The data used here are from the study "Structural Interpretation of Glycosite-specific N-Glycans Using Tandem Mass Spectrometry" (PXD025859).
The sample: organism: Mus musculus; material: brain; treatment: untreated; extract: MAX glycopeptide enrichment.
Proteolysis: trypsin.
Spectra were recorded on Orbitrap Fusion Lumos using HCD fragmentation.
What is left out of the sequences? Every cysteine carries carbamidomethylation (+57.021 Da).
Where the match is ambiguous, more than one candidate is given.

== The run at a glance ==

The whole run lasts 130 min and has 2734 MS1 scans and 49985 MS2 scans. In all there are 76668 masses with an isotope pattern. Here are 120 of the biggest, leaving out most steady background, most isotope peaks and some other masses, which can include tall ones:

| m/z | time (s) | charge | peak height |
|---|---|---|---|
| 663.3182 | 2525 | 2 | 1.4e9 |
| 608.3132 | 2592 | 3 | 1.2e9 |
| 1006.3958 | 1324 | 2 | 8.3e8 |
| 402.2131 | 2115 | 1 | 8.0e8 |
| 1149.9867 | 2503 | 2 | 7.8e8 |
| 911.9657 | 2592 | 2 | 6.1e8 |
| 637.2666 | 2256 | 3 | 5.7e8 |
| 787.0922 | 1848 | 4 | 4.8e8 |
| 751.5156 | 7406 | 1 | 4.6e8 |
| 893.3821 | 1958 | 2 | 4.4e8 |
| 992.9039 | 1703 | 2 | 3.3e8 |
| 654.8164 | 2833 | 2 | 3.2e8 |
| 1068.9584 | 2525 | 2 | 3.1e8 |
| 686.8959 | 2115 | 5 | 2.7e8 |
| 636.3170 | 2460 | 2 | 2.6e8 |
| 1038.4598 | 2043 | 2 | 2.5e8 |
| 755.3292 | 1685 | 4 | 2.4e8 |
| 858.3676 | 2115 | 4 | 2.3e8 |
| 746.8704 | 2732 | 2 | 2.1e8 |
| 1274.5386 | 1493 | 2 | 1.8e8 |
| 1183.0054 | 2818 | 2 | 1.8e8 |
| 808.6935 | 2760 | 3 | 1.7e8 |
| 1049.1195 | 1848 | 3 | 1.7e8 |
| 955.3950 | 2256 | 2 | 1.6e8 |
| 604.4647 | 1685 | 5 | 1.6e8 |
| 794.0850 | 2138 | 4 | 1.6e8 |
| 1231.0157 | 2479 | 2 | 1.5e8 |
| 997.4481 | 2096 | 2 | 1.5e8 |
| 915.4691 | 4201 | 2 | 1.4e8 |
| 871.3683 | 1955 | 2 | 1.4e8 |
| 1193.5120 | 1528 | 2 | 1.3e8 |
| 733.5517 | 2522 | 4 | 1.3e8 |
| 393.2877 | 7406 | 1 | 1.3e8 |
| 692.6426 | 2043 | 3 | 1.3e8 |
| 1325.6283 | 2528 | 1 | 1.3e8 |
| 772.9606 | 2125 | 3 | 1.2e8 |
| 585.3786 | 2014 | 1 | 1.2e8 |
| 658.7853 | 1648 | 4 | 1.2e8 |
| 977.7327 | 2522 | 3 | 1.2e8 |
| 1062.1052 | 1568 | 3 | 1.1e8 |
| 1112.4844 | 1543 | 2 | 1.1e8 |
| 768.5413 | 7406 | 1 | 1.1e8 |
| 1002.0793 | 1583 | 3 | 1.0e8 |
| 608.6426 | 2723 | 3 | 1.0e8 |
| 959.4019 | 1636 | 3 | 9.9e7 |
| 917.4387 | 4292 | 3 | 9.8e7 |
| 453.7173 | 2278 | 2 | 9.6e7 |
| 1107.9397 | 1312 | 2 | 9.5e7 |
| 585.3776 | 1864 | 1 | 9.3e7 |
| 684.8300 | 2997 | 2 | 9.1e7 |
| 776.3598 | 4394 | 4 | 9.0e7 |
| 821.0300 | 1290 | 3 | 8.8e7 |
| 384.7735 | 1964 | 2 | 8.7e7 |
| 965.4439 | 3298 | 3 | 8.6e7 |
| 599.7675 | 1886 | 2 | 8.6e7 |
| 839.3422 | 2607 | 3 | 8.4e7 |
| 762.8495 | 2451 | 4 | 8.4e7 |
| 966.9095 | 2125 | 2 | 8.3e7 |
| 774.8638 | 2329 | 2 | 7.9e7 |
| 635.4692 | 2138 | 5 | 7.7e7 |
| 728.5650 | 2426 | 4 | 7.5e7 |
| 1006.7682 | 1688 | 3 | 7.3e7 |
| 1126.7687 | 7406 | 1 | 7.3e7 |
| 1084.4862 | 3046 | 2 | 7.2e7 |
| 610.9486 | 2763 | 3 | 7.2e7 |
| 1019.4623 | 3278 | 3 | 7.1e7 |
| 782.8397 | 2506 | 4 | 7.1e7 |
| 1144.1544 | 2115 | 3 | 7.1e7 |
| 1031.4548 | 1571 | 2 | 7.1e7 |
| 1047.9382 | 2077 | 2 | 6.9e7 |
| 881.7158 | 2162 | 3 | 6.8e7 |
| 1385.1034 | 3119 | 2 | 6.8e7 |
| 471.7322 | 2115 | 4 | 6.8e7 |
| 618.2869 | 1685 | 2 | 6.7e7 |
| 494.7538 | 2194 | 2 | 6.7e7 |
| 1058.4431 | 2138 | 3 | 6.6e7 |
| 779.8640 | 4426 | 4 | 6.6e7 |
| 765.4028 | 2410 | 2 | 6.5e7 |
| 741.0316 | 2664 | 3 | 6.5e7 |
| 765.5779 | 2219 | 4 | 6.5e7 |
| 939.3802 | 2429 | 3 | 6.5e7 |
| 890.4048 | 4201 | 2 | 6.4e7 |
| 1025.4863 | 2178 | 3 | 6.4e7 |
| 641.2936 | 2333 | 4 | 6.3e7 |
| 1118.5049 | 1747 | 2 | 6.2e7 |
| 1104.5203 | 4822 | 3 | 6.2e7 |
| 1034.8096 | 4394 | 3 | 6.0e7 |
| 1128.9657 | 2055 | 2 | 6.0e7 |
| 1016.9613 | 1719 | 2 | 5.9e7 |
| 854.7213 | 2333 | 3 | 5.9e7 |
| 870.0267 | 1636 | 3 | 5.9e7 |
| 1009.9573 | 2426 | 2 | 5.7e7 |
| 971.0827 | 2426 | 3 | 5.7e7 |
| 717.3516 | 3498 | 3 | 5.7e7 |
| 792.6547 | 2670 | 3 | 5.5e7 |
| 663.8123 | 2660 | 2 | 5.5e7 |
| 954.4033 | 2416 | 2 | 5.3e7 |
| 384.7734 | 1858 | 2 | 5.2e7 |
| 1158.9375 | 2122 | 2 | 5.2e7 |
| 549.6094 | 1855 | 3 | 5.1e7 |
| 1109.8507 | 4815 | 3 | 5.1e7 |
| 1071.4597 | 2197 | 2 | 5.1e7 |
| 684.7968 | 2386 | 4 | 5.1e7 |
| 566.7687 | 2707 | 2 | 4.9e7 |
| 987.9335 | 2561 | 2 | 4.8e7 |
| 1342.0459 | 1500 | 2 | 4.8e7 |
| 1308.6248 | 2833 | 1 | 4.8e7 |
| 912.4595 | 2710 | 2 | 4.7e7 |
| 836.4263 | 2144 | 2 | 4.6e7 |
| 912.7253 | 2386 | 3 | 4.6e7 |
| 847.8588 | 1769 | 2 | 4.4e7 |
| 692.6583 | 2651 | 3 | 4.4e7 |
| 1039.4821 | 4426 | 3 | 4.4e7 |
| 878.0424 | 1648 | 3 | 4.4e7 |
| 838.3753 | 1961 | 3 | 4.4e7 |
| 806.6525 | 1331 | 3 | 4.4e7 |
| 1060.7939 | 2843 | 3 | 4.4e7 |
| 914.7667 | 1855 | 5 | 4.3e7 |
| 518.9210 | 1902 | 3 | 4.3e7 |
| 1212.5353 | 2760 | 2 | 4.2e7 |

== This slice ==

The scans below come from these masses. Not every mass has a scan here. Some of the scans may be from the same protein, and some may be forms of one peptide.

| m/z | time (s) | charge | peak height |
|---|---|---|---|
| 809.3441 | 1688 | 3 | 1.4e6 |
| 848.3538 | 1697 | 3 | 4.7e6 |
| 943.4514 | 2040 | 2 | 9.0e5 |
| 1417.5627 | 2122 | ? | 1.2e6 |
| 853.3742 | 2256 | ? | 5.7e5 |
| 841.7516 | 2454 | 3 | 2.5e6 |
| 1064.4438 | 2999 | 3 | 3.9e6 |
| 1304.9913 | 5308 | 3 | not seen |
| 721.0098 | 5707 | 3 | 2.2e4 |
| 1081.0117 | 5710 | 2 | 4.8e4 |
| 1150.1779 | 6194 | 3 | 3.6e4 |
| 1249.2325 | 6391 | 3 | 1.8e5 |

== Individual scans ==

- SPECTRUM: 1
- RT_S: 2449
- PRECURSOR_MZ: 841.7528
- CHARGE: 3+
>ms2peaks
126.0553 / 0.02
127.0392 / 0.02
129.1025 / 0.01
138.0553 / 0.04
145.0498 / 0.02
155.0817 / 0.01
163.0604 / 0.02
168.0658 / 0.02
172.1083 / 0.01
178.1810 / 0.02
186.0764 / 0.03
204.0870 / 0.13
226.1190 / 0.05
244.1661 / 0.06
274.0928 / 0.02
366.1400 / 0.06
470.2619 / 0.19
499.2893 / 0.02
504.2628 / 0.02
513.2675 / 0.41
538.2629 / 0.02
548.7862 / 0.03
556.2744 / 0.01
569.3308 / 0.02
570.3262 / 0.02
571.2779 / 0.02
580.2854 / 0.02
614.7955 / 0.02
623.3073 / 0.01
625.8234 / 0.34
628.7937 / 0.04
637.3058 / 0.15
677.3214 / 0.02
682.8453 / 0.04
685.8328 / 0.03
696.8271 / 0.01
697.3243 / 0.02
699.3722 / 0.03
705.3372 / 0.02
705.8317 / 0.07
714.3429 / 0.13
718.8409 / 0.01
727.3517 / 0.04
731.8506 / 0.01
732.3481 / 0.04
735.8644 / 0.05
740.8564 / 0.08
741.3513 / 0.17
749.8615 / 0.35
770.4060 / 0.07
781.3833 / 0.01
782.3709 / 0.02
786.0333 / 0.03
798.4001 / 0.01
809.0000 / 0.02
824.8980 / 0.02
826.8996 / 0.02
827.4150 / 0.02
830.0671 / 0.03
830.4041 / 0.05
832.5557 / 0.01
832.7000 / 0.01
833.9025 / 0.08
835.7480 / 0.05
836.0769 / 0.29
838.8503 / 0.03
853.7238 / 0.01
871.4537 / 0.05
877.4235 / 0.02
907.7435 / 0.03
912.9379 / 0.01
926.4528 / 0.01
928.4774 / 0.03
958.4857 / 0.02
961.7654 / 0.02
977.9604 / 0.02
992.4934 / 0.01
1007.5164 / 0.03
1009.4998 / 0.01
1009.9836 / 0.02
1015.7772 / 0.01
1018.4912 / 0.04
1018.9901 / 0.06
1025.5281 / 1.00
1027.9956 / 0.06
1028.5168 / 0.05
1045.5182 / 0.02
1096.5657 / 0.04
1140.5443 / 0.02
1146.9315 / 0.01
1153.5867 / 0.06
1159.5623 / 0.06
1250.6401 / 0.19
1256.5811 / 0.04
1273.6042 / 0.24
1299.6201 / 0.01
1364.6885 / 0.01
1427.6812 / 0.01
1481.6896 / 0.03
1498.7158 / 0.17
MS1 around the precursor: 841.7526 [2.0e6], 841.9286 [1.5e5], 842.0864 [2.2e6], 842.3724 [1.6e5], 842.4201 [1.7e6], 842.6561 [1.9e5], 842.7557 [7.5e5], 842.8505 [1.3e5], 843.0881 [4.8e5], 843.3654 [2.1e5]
What each peak is: 1025.5281 is y_10; 513.2675 is y_10++; 749.8615 is b_15++; 625.8234 is y_13++; 836.0769 is precursor-NH3+++; 1273.6042 is b_12; 470.2619 is y_4; 1250.6401 is y_13; 1498.7158 is b_15; 741.3513 is b_15-NH3++; 637.3058 is b_12++; 714.3429 is b_14++; 740.8564 is b_15-H2O++; 705.8317 is b_14-NH3++; 770.4060 is b_7; 244.1661 is y_2; 1153.5867 is y_12; 1018.9901 is b_21-NH3++; 1159.5623 is b_11; 835.7480 is precursor-H2O+++; 871.4537 is b_8; 226.1190 is int PGA; 1096.5657 is y_11; 682.8453 is y_14++; 628.7937 is b_12-NH3++; 1256.5811 is b_12-NH3; 1018.4912 is b_21-H2O++; 699.3722 is b_6; 928.4774 is y_9; 1481.6896 is b_15-NH3; 548.7862 is y_11++; 685.8328 is b_13++; 1007.5164 is y_10-H2O; 958.4857 is b_9; 1140.5443 is b_23++; 877.4235 is b_18++; 570.3262 is b_5; 977.9604 is b_20++; 1045.5182 is b_10; 499.2893 is b_4; 826.8996 is b_17++; 571.2779 is b_11-H2O++; 677.3214 is b_13-NH3++; 504.2628 is y_10-H2O++; 569.3308 is y_5; 705.3372 is b_14-H2O++; 580.2854 is b_11++; 912.9379 is y_19++; 129.1025 is y_1-H2O; 556.2744 is int PGTNSV; 1364.6885 is y_14; 155.0817 is int PG; 1427.6812 is b_14
Proposed peptide: KELQAEATSSNNPGAPGTNSVPEPK - 99%

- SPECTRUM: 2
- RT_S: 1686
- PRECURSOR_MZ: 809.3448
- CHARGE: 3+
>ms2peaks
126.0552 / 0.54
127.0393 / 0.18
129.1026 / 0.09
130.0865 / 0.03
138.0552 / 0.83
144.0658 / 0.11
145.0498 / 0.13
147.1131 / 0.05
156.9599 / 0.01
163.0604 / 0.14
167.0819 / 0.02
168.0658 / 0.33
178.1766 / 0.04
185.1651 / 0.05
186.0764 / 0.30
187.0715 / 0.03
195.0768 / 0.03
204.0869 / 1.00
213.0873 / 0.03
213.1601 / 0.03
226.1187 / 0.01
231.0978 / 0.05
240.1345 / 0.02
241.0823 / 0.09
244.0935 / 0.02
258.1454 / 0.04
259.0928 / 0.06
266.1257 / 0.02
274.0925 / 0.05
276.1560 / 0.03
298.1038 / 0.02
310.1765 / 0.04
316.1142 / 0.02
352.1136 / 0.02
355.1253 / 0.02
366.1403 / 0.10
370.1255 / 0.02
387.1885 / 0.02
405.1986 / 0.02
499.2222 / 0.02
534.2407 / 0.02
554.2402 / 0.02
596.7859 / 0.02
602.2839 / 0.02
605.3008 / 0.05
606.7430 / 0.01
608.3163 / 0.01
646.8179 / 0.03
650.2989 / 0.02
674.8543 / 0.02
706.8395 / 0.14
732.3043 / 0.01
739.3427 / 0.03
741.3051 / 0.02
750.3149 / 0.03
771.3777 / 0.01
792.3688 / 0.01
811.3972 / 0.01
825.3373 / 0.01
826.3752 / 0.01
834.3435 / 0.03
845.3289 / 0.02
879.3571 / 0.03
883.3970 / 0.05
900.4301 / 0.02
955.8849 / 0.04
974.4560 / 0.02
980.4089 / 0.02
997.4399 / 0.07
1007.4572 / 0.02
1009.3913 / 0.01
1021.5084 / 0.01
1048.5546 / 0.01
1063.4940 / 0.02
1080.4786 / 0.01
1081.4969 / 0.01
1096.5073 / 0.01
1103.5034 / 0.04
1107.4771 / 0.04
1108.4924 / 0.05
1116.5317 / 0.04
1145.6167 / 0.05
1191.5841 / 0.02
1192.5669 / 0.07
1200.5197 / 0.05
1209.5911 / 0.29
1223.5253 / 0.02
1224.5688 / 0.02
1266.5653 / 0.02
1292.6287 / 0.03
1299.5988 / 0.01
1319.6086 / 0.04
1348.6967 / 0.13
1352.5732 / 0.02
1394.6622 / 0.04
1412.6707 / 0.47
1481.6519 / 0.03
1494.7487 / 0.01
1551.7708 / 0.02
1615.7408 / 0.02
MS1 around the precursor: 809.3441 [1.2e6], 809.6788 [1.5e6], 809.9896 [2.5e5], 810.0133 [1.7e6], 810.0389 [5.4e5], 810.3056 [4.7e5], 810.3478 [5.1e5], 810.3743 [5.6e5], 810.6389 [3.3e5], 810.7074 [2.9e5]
What each peak is: 204.0869 is HexNAc; 138.0552 is HexNAc fragment; 1412.6707 is Y1; 168.0658 is HexNAc-2H2O; 186.0764 is HexNAc-H2O; 1209.5911 is Y0; 706.8395 is Y1++; 144.0658 is HexNAc fragment; 366.1403 is HexHexNAc; 129.1026 is y_1-H2O; 997.4399 is y_8; 883.3970 is y_7; 147.1131 is y_1; 185.1651 is a_2; 605.3008 is Y0++; 310.1765 is y_2; 739.3427 is y_5; 130.0865 is y_1-NH3; 213.1601 is b_2; 900.4301 is b_8; 1063.4940 is b_9; 980.4089 is y_8-NH3; 602.2839 is y_4; 499.2222 is y_8++; 1615.7408 is Y2; 826.3752 is y_6; 608.3163 is b_6; 1096.5073 is y_9; 771.3777 is b_7
Proposed peptide: IVN(+1216.42)GSHYEYK - 90%

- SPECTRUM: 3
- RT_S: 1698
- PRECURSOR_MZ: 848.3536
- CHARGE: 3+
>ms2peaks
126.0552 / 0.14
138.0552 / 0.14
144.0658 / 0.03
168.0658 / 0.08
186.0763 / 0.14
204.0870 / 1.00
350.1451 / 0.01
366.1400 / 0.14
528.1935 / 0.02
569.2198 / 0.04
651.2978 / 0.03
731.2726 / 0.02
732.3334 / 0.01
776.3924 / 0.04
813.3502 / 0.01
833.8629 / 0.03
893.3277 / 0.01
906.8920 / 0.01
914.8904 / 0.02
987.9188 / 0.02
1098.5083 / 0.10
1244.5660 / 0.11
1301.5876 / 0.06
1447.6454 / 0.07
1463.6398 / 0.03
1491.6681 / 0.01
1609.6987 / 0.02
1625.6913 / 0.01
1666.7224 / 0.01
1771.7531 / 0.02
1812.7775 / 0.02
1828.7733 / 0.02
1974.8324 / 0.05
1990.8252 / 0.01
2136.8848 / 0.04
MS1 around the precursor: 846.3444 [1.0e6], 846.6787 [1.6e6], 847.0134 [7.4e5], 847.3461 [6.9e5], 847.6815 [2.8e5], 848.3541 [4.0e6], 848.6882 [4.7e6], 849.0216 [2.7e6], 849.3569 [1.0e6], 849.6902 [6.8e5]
What each peak is: no assignments
Proposed peptide: none found

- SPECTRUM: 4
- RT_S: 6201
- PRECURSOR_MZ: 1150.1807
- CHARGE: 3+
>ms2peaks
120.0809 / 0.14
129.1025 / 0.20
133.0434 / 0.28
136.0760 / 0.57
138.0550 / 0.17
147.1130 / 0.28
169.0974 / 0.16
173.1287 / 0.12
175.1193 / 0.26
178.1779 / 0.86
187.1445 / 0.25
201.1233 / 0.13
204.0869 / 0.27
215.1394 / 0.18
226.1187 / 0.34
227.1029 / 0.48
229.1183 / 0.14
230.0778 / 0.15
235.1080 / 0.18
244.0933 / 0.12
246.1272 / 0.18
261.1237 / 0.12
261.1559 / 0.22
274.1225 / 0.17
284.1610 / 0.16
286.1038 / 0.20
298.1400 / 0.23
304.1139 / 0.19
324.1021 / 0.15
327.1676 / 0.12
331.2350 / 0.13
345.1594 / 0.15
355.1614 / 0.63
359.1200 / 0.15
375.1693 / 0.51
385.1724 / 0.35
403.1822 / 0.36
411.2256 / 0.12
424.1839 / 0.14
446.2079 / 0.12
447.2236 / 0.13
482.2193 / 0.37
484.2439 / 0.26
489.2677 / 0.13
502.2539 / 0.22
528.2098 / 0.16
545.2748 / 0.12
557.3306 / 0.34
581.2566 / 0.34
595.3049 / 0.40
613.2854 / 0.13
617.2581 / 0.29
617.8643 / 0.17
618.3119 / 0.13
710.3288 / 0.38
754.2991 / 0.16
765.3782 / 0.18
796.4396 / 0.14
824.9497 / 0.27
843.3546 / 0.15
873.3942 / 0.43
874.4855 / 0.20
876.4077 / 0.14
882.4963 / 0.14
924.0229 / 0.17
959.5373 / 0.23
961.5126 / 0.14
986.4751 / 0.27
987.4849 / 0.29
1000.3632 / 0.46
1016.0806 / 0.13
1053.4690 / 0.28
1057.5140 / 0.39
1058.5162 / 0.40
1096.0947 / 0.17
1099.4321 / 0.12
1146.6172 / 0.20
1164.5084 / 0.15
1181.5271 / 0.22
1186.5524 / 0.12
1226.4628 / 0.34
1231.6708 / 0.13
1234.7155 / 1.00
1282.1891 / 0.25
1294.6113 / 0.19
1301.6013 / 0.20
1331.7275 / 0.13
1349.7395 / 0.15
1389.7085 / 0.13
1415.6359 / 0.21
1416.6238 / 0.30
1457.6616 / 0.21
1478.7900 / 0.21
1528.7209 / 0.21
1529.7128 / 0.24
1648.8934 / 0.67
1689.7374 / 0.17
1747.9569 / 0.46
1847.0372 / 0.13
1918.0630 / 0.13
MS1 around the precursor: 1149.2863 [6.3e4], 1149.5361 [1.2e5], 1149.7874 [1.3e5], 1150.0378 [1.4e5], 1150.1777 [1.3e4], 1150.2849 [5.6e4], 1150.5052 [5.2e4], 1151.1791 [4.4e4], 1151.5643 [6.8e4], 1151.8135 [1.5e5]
What each peak is: 136.0760 is imm Y; 375.1693 is b_3; 133.0434 is imm C(cam); 1053.4690 is y_8; 147.1130 is y_1; 187.1445 is a_2; 1529.7128 is y_12 13C; 261.1559 is y_2; 1181.5271 is y_9; 1528.7209 is y_12; 129.1025 is y_1-H2O; 1294.6113 is y_10; 215.1394 is b_2; 765.3782 is y_6; 1164.5084 is y_9-NH3; 120.0809 is imm F; 876.4077 is y_7-NH3; 489.2677 is y_4; 618.3119 is y_5; 447.2236 is y_7++
Proposed peptide: TICYPEYAGSNTYEEAAAYIQCQFEDLNK - 90%

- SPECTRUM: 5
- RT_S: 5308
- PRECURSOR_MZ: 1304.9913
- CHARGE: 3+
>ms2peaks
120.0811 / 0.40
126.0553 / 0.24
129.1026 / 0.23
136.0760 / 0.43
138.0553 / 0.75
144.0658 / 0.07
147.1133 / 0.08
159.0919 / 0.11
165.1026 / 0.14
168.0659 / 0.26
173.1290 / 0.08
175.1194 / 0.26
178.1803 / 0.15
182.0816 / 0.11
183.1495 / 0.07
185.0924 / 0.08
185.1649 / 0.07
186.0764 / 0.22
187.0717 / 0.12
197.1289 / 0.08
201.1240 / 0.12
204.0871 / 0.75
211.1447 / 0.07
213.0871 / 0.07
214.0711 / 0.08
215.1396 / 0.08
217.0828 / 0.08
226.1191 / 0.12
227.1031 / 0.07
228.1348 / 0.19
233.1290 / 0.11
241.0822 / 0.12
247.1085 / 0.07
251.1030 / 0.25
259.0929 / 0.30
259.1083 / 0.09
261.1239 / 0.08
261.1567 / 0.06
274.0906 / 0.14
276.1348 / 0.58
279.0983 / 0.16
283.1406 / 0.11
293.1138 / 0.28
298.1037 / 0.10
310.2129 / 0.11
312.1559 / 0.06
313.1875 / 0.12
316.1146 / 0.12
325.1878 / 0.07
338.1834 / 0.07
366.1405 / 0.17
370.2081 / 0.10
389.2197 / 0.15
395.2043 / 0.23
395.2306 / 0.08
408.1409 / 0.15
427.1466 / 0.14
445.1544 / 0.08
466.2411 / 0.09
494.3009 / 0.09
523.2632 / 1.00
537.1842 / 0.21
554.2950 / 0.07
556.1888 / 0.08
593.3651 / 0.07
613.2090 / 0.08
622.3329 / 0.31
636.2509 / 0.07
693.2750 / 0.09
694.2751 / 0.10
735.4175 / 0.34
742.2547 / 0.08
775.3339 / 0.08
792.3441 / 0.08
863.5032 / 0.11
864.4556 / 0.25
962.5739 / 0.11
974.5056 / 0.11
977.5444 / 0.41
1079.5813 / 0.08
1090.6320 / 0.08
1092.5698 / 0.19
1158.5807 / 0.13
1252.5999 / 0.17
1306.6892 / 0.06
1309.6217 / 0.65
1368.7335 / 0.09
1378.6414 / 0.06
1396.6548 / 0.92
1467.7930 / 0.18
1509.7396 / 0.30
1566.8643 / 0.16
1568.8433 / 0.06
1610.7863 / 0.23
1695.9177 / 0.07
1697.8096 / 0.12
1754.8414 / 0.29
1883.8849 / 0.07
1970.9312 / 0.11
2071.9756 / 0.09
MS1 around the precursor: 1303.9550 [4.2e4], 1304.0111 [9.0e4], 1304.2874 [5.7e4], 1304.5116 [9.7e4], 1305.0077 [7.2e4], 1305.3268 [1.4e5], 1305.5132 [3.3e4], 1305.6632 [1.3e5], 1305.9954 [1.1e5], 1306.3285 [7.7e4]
What each peak is: 523.2632 is y_5; 1396.6548 is y_13; 1309.6217 is y_12; 276.1348 is b_2; 136.0760 is imm Y; 977.5444 is y_9; 120.0811 is imm F; 735.4175 is y_7; 622.3329 is y_6; 1509.7396 is y_14; 1754.8414 is y_17; 175.1194 is y_1; 864.4556 is y_8; 1610.7863 is y_15; 395.2043 is y_3; 228.1348 is int VQ; 1092.5698 is y_10; 1467.7930 is b_14; 1252.5999 is y_11; 1566.8643 is b_15; 389.2197 is b_3; 1158.5807 is b_11; 1697.8096 is y_16; 313.1875 is int PSK; 187.0717 is int EG; 201.1240 is int LS; 1970.9312 is y_19; 310.2129 is int PLV; 370.2081 is int GPSK; 466.2411 is y_4; 494.3009 is int PSPLV; 259.1083 is b_2-NH3; 2071.9756 is y_20; 173.1290 is int LS-CO; 217.0828 is int SE; 185.0924 is int PS; 215.1396 is int TL; 197.1289 is int TL-H2O; 395.2306 is int PSPL; 183.1495 is int PL-CO; 211.1447 is int PL; 593.3651 is int PSPLVV; 338.1834 is y_2; 1883.8849 is y_18; 1378.6414 is y_13-H2O
Proposed peptide: FQLSEGPSKPSPLVVQFTSEGSTLSGCDIELVGAGYR - 99%

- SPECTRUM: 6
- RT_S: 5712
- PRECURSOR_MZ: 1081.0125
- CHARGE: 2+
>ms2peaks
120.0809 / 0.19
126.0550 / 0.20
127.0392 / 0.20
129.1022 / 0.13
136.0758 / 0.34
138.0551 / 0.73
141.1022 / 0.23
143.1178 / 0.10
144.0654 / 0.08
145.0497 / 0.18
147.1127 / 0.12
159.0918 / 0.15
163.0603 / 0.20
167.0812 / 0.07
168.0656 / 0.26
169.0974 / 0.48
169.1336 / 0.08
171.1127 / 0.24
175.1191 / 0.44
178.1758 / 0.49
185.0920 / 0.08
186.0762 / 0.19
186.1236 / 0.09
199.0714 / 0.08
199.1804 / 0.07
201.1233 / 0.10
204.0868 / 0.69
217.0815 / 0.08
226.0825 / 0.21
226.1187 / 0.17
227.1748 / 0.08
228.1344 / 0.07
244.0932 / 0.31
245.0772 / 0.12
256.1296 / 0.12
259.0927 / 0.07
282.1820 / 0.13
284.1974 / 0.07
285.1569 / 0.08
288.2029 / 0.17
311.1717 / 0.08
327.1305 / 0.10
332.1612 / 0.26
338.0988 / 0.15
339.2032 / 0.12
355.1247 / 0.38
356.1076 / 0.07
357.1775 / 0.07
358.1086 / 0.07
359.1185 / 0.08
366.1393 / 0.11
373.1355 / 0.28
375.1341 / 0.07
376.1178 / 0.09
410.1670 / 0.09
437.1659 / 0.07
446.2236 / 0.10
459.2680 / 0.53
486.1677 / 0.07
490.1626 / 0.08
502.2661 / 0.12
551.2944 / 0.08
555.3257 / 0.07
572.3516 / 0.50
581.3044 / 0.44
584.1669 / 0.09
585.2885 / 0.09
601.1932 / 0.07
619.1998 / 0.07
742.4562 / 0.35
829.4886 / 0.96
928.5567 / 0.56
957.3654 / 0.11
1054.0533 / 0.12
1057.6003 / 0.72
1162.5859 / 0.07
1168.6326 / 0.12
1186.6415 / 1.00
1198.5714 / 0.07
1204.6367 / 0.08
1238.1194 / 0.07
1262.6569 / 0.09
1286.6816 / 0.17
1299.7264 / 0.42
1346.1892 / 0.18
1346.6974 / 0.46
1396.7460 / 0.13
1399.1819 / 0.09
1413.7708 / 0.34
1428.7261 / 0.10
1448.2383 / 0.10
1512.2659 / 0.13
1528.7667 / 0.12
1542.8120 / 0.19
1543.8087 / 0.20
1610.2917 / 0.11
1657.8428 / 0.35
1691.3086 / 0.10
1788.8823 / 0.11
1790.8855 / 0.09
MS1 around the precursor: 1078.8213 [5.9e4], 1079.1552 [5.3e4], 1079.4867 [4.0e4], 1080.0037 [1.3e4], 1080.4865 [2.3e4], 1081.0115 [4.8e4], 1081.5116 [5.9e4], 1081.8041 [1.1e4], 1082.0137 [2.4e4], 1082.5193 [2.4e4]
What each peak is: 1186.6415 is y_11; 829.4886 is y_8; 1057.6003 is y_10; 928.5567 is y_9; 459.2680 is y_4; 572.3516 is y_5; 175.1191 is y_1; 1299.7264 is y_12; 355.1247 is b_3-H2O; 742.4562 is y_7; 1657.8428 is y_15; 1413.7708 is y_13; 244.0932 is b_2; 373.1355 is b_3; 171.1127 is int GI; 226.0825 is b_2-H2O; 1543.8087 is y_14 13C; 1542.8120 is y_14; 288.2029 is y_2; 1396.7460 is y_13-NH3; 245.0772 is int DE; 1168.6326 is y_11-H2O; 1788.8823 is y_16; 957.3654 is b_8-H2O; 143.1178 is int GI-CO; 376.1178 is int EMD; 490.1626 is int NEMD; 217.0815 is int DE-CO; 227.1748 is int II; 359.1185 is int DEN; 285.1569 is int IGN; 555.3257 is y_5-NH3; 228.1344 is int NL; 358.1086 is int EMD-H2O; 601.1932 is b_5-H2O; 199.1804 is int II-CO; 357.1775 is int ENL; 375.1341 is int NEM; 259.0927 is int EQ(+0.98); 619.1998 is b_5; 356.1076 is b_3-NH3; 284.1974 is int GII; 486.1677 is b_4-H2O
Proposed peptide: ENEMDENLEQ(+0.98)VSGIIGNLR - 99%

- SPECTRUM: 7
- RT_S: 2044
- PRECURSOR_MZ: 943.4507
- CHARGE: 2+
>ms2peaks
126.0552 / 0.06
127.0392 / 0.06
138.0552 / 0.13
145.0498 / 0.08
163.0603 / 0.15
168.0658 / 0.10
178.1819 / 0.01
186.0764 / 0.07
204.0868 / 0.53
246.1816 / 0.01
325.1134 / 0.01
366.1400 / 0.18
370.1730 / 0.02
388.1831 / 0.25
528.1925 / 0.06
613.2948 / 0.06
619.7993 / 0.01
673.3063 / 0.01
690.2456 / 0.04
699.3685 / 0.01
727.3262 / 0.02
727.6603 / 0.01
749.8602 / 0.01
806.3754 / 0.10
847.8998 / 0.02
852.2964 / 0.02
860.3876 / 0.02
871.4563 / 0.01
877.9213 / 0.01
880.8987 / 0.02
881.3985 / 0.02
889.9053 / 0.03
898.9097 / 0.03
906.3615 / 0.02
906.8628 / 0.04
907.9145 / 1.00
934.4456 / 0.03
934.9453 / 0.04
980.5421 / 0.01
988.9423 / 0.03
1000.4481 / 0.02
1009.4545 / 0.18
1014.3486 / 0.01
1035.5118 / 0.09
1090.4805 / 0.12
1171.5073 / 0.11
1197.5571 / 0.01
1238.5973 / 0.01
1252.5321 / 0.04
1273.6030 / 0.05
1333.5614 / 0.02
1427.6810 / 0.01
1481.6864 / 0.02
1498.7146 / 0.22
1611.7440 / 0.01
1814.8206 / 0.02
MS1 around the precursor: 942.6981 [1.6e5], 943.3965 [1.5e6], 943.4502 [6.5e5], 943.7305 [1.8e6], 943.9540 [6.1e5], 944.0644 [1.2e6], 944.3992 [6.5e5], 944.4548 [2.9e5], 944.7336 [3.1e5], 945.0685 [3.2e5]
Relative to scan 1, the neutral mass is about 637.35 Da lighter. Shared peaks include scan 1's b_6, b_8, b_12, b_14, b_15 and b_15++. Moved by the same mass: scan 1's y_10 to 388.1831 (y_4 here), y_13 to 613.2948 (y_7 here).
What each peak is: 388.1831 is y_4; 1498.7146 is b_15; 613.2948 is y_7; 1273.6030 is b_12; 934.9453 is precursor-H2O++ 13C; 934.4456 is precursor-H2O++; 370.1730 is y_4-H2O; 1481.6864 is b_15-NH3; 749.8602 is b_15++; 871.4563 is b_8; 1427.6810 is b_14; 699.3685 is b_6
Proposed peptide: KELQAEATSSNNPGAPGTN - 90%

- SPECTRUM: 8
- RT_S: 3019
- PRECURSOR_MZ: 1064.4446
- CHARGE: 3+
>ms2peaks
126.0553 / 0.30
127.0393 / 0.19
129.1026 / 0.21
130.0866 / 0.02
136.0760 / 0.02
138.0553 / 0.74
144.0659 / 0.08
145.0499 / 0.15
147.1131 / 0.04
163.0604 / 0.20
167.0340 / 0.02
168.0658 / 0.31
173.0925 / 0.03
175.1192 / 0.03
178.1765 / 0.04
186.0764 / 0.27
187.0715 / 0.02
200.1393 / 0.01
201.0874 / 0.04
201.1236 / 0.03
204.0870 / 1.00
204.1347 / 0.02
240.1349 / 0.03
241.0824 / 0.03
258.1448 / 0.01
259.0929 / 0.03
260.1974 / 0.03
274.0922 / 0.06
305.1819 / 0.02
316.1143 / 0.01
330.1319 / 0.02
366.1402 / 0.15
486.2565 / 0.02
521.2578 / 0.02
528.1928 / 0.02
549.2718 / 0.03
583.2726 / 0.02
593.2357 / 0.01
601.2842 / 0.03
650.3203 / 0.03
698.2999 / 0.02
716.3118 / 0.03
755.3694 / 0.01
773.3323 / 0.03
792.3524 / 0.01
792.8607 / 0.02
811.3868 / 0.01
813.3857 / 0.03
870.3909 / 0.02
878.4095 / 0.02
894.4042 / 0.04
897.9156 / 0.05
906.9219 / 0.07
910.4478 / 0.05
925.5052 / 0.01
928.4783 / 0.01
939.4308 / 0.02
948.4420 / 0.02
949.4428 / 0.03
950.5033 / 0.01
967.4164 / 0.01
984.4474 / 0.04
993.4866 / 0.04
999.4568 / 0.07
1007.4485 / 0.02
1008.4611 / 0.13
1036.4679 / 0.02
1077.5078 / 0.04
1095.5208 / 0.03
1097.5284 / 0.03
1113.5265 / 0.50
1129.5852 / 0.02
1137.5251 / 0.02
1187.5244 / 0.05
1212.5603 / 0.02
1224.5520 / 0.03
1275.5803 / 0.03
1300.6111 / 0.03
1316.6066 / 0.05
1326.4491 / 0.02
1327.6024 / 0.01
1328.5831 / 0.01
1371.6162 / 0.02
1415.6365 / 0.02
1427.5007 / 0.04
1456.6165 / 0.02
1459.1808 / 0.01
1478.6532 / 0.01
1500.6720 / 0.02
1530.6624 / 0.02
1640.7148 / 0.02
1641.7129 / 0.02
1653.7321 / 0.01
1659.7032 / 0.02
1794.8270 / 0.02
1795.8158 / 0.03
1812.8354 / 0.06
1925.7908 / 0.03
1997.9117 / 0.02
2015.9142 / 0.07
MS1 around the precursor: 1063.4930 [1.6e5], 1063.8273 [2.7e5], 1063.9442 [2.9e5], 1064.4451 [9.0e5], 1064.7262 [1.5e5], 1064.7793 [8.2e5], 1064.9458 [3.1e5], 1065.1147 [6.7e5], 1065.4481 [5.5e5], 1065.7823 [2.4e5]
What each peak is: 204.0870 is HexNAc; 138.0553 is HexNAc fragment; 168.0658 is HexNAc-2H2O; 186.0764 is HexNAc-H2O; 129.1026 is y_1-H2O; 366.1402 is HexHexNAc; 1008.4611 is Y1++; 144.0659 is HexNAc fragment; 906.9219 is Y0++; 2015.9142 is Y1; 1812.8354 is Y0; 147.1131 is y_1; 984.4474 is y_8; 650.3203 is y_5; 813.3857 is y_6; 260.1974 is y_2; 549.2718 is y_4; 601.2842 is b_5; 1097.5284 is y_9; 201.1236 is a_2; 240.1349 is int KE-H2O; 716.3118 is b_6; 130.0866 is y_1-NH3; 528.1928 is Hex2HexNAc; 792.8607 is y_13++; 1212.5603 is y_10; 1456.6165 is y_12; 583.2726 is b_5-H2O; 698.2999 is b_6-H2O; 136.0760 is imm Y; 486.2565 is b_4; 258.1448 is int KE; 811.3868 is b_7-H2O; 967.4164 is y_8-NH3
Proposed peptide: EVKEDDIGNYTCELK, glycosylated (about 1378 Da of glycan, composition uncertain) - 90%

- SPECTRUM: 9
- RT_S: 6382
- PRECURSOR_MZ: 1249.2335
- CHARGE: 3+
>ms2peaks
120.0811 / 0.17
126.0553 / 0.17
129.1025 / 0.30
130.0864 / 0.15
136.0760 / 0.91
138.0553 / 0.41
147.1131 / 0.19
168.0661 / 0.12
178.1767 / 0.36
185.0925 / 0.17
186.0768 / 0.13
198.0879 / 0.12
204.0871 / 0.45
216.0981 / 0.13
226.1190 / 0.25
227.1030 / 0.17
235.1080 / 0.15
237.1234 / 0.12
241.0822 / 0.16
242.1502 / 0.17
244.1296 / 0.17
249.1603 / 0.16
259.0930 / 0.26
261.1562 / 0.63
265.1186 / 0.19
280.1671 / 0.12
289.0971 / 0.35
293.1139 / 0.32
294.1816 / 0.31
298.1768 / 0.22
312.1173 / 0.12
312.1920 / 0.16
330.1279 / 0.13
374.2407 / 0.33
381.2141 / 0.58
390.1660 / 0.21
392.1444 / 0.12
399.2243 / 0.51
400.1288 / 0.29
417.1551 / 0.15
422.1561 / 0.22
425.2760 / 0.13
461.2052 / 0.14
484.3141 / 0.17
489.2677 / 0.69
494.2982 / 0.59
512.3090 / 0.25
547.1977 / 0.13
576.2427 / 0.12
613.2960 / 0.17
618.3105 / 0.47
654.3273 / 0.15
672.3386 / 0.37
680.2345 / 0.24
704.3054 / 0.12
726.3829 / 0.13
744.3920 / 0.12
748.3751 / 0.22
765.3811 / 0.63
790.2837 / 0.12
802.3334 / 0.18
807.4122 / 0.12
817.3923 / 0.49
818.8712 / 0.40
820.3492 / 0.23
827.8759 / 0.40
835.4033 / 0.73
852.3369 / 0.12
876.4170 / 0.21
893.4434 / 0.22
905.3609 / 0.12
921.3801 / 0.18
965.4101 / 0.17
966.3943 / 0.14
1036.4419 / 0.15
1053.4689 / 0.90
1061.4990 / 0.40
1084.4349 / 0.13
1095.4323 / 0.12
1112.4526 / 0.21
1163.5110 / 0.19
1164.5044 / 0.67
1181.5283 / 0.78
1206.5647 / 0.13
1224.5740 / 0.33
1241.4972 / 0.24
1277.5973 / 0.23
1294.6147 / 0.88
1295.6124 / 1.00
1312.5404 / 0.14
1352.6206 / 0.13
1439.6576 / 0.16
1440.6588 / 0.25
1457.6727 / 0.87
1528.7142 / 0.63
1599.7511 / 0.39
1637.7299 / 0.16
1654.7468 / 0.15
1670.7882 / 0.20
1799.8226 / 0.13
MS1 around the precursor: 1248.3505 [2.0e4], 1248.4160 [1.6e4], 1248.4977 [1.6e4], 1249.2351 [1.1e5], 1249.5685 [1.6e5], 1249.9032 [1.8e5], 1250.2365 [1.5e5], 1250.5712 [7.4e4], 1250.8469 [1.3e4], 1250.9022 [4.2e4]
Compared with scan 4, this peptide measures about 297.16 Da heavier. The peaks in common include that scan's y_2, y_4, y_5, y_6, y_8, y_9, y_10 and y_12. Moved by the same mass: scan 4's b_2 to 512.3090 (b_5 here), b_3 to 672.3386 (b_6 here).
What each peak is: 1295.6124 is b_11; 136.0760 is imm Y; 1053.4689 is y_8; 1294.6147 is y_10; 1457.6727 is y_11; 1181.5283 is y_9; 835.4033 is b_7; 489.2677 is y_4; 1164.5044 is y_9-NH3; 261.1562 is y_2; 765.3811 is y_6; 1528.7142 is y_12; 494.2982 is b_5-H2O; 381.2141 is b_4-H2O; 399.2243 is b_4; 817.3923 is b_7-H2O; 618.3105 is y_5; 1061.4990 is b_9; 1599.7511 is y_13; 672.3386 is b_6; 289.0971 is int QC; 374.2407 is y_3; 1224.5740 is b_10; 293.1139 is int EY; 294.1816 is int PLT-H2O; 129.1025 is y_1-H2O; 259.0930 is int EE; 1440.6588 is y_11-NH3; 512.3090 is b_5; 1277.5973 is b_11-H2O; 422.1561 is int YEE; 893.4434 is y_7; 298.1768 is b_3; 748.3751 is int PLTICY; 876.4170 is y_7-NH3; 390.1660 is int YPE; 1670.7882 is y_14; 147.1131 is y_1; 1163.5110 is y_9-H2O; 265.1186 is int TY; 120.0811 is imm F; 244.1296 is y_2-NH3; 242.1502 is int IQ; 227.1030 is int PE; 185.0925 is b_2; 484.3141 is a_5; 1439.6576 is b_13; 312.1920 is int PLT; 241.0822 is int EE-H2O; 1637.7299 is b_15-NH3; 1036.4419 is y_8-NH3; 130.0864 is y_1-NH3; 235.1080 is int YA; 654.3273 is b_6-H2O; 1654.7468 is b_15; 417.1551 is int QCQ; 461.2052 is int PEYA; 330.1279 is int EEA; 1352.6206 is b_12; 1799.8226 is y_15; 425.2760 is int PLTI; 216.0981 is int NT; 198.0879 is int NT-H2O; 807.4122 is a_7; 312.1173 is int EEA-H2O; 392.1444 is int FED; 237.1234 is int TY-CO; 280.1671 is b_3-H2O
Proposed peptide: SPLTICYPEYAGSNTYEEAAAYIQCQFEDLNK - 99%

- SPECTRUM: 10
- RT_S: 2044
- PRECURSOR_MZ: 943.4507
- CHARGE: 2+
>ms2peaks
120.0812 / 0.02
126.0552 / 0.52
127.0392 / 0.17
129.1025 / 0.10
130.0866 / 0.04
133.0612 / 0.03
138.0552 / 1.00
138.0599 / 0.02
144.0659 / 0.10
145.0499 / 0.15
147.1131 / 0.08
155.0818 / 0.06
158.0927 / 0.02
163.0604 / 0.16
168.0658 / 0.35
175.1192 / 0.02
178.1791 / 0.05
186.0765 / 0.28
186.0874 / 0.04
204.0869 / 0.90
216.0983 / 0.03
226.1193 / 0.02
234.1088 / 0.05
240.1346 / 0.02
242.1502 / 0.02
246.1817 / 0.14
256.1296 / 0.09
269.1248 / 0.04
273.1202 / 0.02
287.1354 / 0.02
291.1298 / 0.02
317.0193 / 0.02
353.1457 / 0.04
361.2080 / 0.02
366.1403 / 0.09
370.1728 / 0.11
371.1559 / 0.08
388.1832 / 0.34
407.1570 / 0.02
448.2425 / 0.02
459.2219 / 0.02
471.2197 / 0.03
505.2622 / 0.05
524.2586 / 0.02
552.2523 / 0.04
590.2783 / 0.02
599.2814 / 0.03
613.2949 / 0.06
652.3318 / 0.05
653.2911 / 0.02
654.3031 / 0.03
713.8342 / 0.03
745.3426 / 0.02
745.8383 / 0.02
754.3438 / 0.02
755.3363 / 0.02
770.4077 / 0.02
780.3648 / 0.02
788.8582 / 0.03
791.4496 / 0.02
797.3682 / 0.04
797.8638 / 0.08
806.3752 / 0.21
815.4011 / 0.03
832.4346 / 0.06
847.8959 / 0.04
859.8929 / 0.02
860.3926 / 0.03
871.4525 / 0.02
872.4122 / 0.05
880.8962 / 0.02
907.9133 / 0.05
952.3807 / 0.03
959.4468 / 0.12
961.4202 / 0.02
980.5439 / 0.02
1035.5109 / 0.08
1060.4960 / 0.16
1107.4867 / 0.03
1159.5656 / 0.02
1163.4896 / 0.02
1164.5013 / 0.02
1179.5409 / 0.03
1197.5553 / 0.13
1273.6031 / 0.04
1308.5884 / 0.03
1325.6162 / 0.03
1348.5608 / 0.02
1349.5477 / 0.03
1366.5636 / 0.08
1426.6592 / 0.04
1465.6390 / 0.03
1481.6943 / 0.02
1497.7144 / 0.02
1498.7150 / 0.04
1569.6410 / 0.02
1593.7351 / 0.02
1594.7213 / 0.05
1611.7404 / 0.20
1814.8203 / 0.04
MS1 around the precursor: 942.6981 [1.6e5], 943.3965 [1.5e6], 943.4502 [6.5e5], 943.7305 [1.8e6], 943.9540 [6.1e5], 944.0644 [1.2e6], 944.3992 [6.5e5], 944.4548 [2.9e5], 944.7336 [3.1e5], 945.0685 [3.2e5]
The same precursor as scan 7 and at about the same time. Recurring here: scan 7's b_8, b_12, b_15, y_4 and y_7.
What each peak is: 388.1832 is y_4; 1611.7404 is y_17-NH3; 370.1728 is y_4-H2O; 371.1559 is y_4-NH3; 613.2949 is y_7; 234.1088 is y_2; 1498.7150 is b_15; 1273.6031 is b_12; 133.0612 is y_1; 216.0983 is y_2-H2O; 273.1202 is y_3-H2O; 291.1298 is y_3; 240.1346 is b_2-H2O; 770.4077 is b_7; 459.2219 is y_5; 1481.6943 is b_15-NH3; 1159.5656 is b_11; 871.4525 is b_8
Proposed peptide: KELQAEATSSNNPGAPGTN - 90%

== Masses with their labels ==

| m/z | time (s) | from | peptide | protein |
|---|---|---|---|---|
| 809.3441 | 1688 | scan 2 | IVN(+1216.42)GSHYEYK | Csmd3 |
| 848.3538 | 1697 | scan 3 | unassigned | - |
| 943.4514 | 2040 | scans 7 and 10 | KELQAEATSSNNPGAPGTN | Ubxn6 |
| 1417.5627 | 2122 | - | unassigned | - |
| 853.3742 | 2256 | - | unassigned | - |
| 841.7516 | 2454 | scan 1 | KELQAEATSSNNPGAPGTNSVPEPK | Ubxn6 |
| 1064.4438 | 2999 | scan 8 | EVKEDDIGNYTCELK with an N-glycan of about 1378 Da, composition not settled | Il1rapl1 |
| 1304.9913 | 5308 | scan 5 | FQLSEGPSKPSPLVVQFTSEGSTLSGCDIELVGAGYR | SGIP1 |
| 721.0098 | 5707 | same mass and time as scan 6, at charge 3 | ENEMDENLEQ(+0.98)VSGIIGNLR | Snap25 |
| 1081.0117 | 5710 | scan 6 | ENEMDENLEQ(+0.98)VSGIIGNLR | Snap25 |
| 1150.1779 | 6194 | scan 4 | TICYPEYAGSNTYEEAAAYIQCQFEDLNK | Gnai1 |
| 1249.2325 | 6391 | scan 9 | SPLTICYPEYAGSNTYEEAAAYIQCQFEDLNK | Gnai1 |

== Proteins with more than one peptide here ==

- Scans 1, 7 and 10: 2 peptides of UBX domain-containing protein 6 (Ubxn6, Q99PL6). These scans cover residues 85-109 of its 442 residues.
- Scans 4 and 9: 2 peptides of Guanine nucleotide-binding protein G(i) subunit alpha-1 (Gnai1, B2RSH2). These scans cover residues 281-312 of its 354 residues.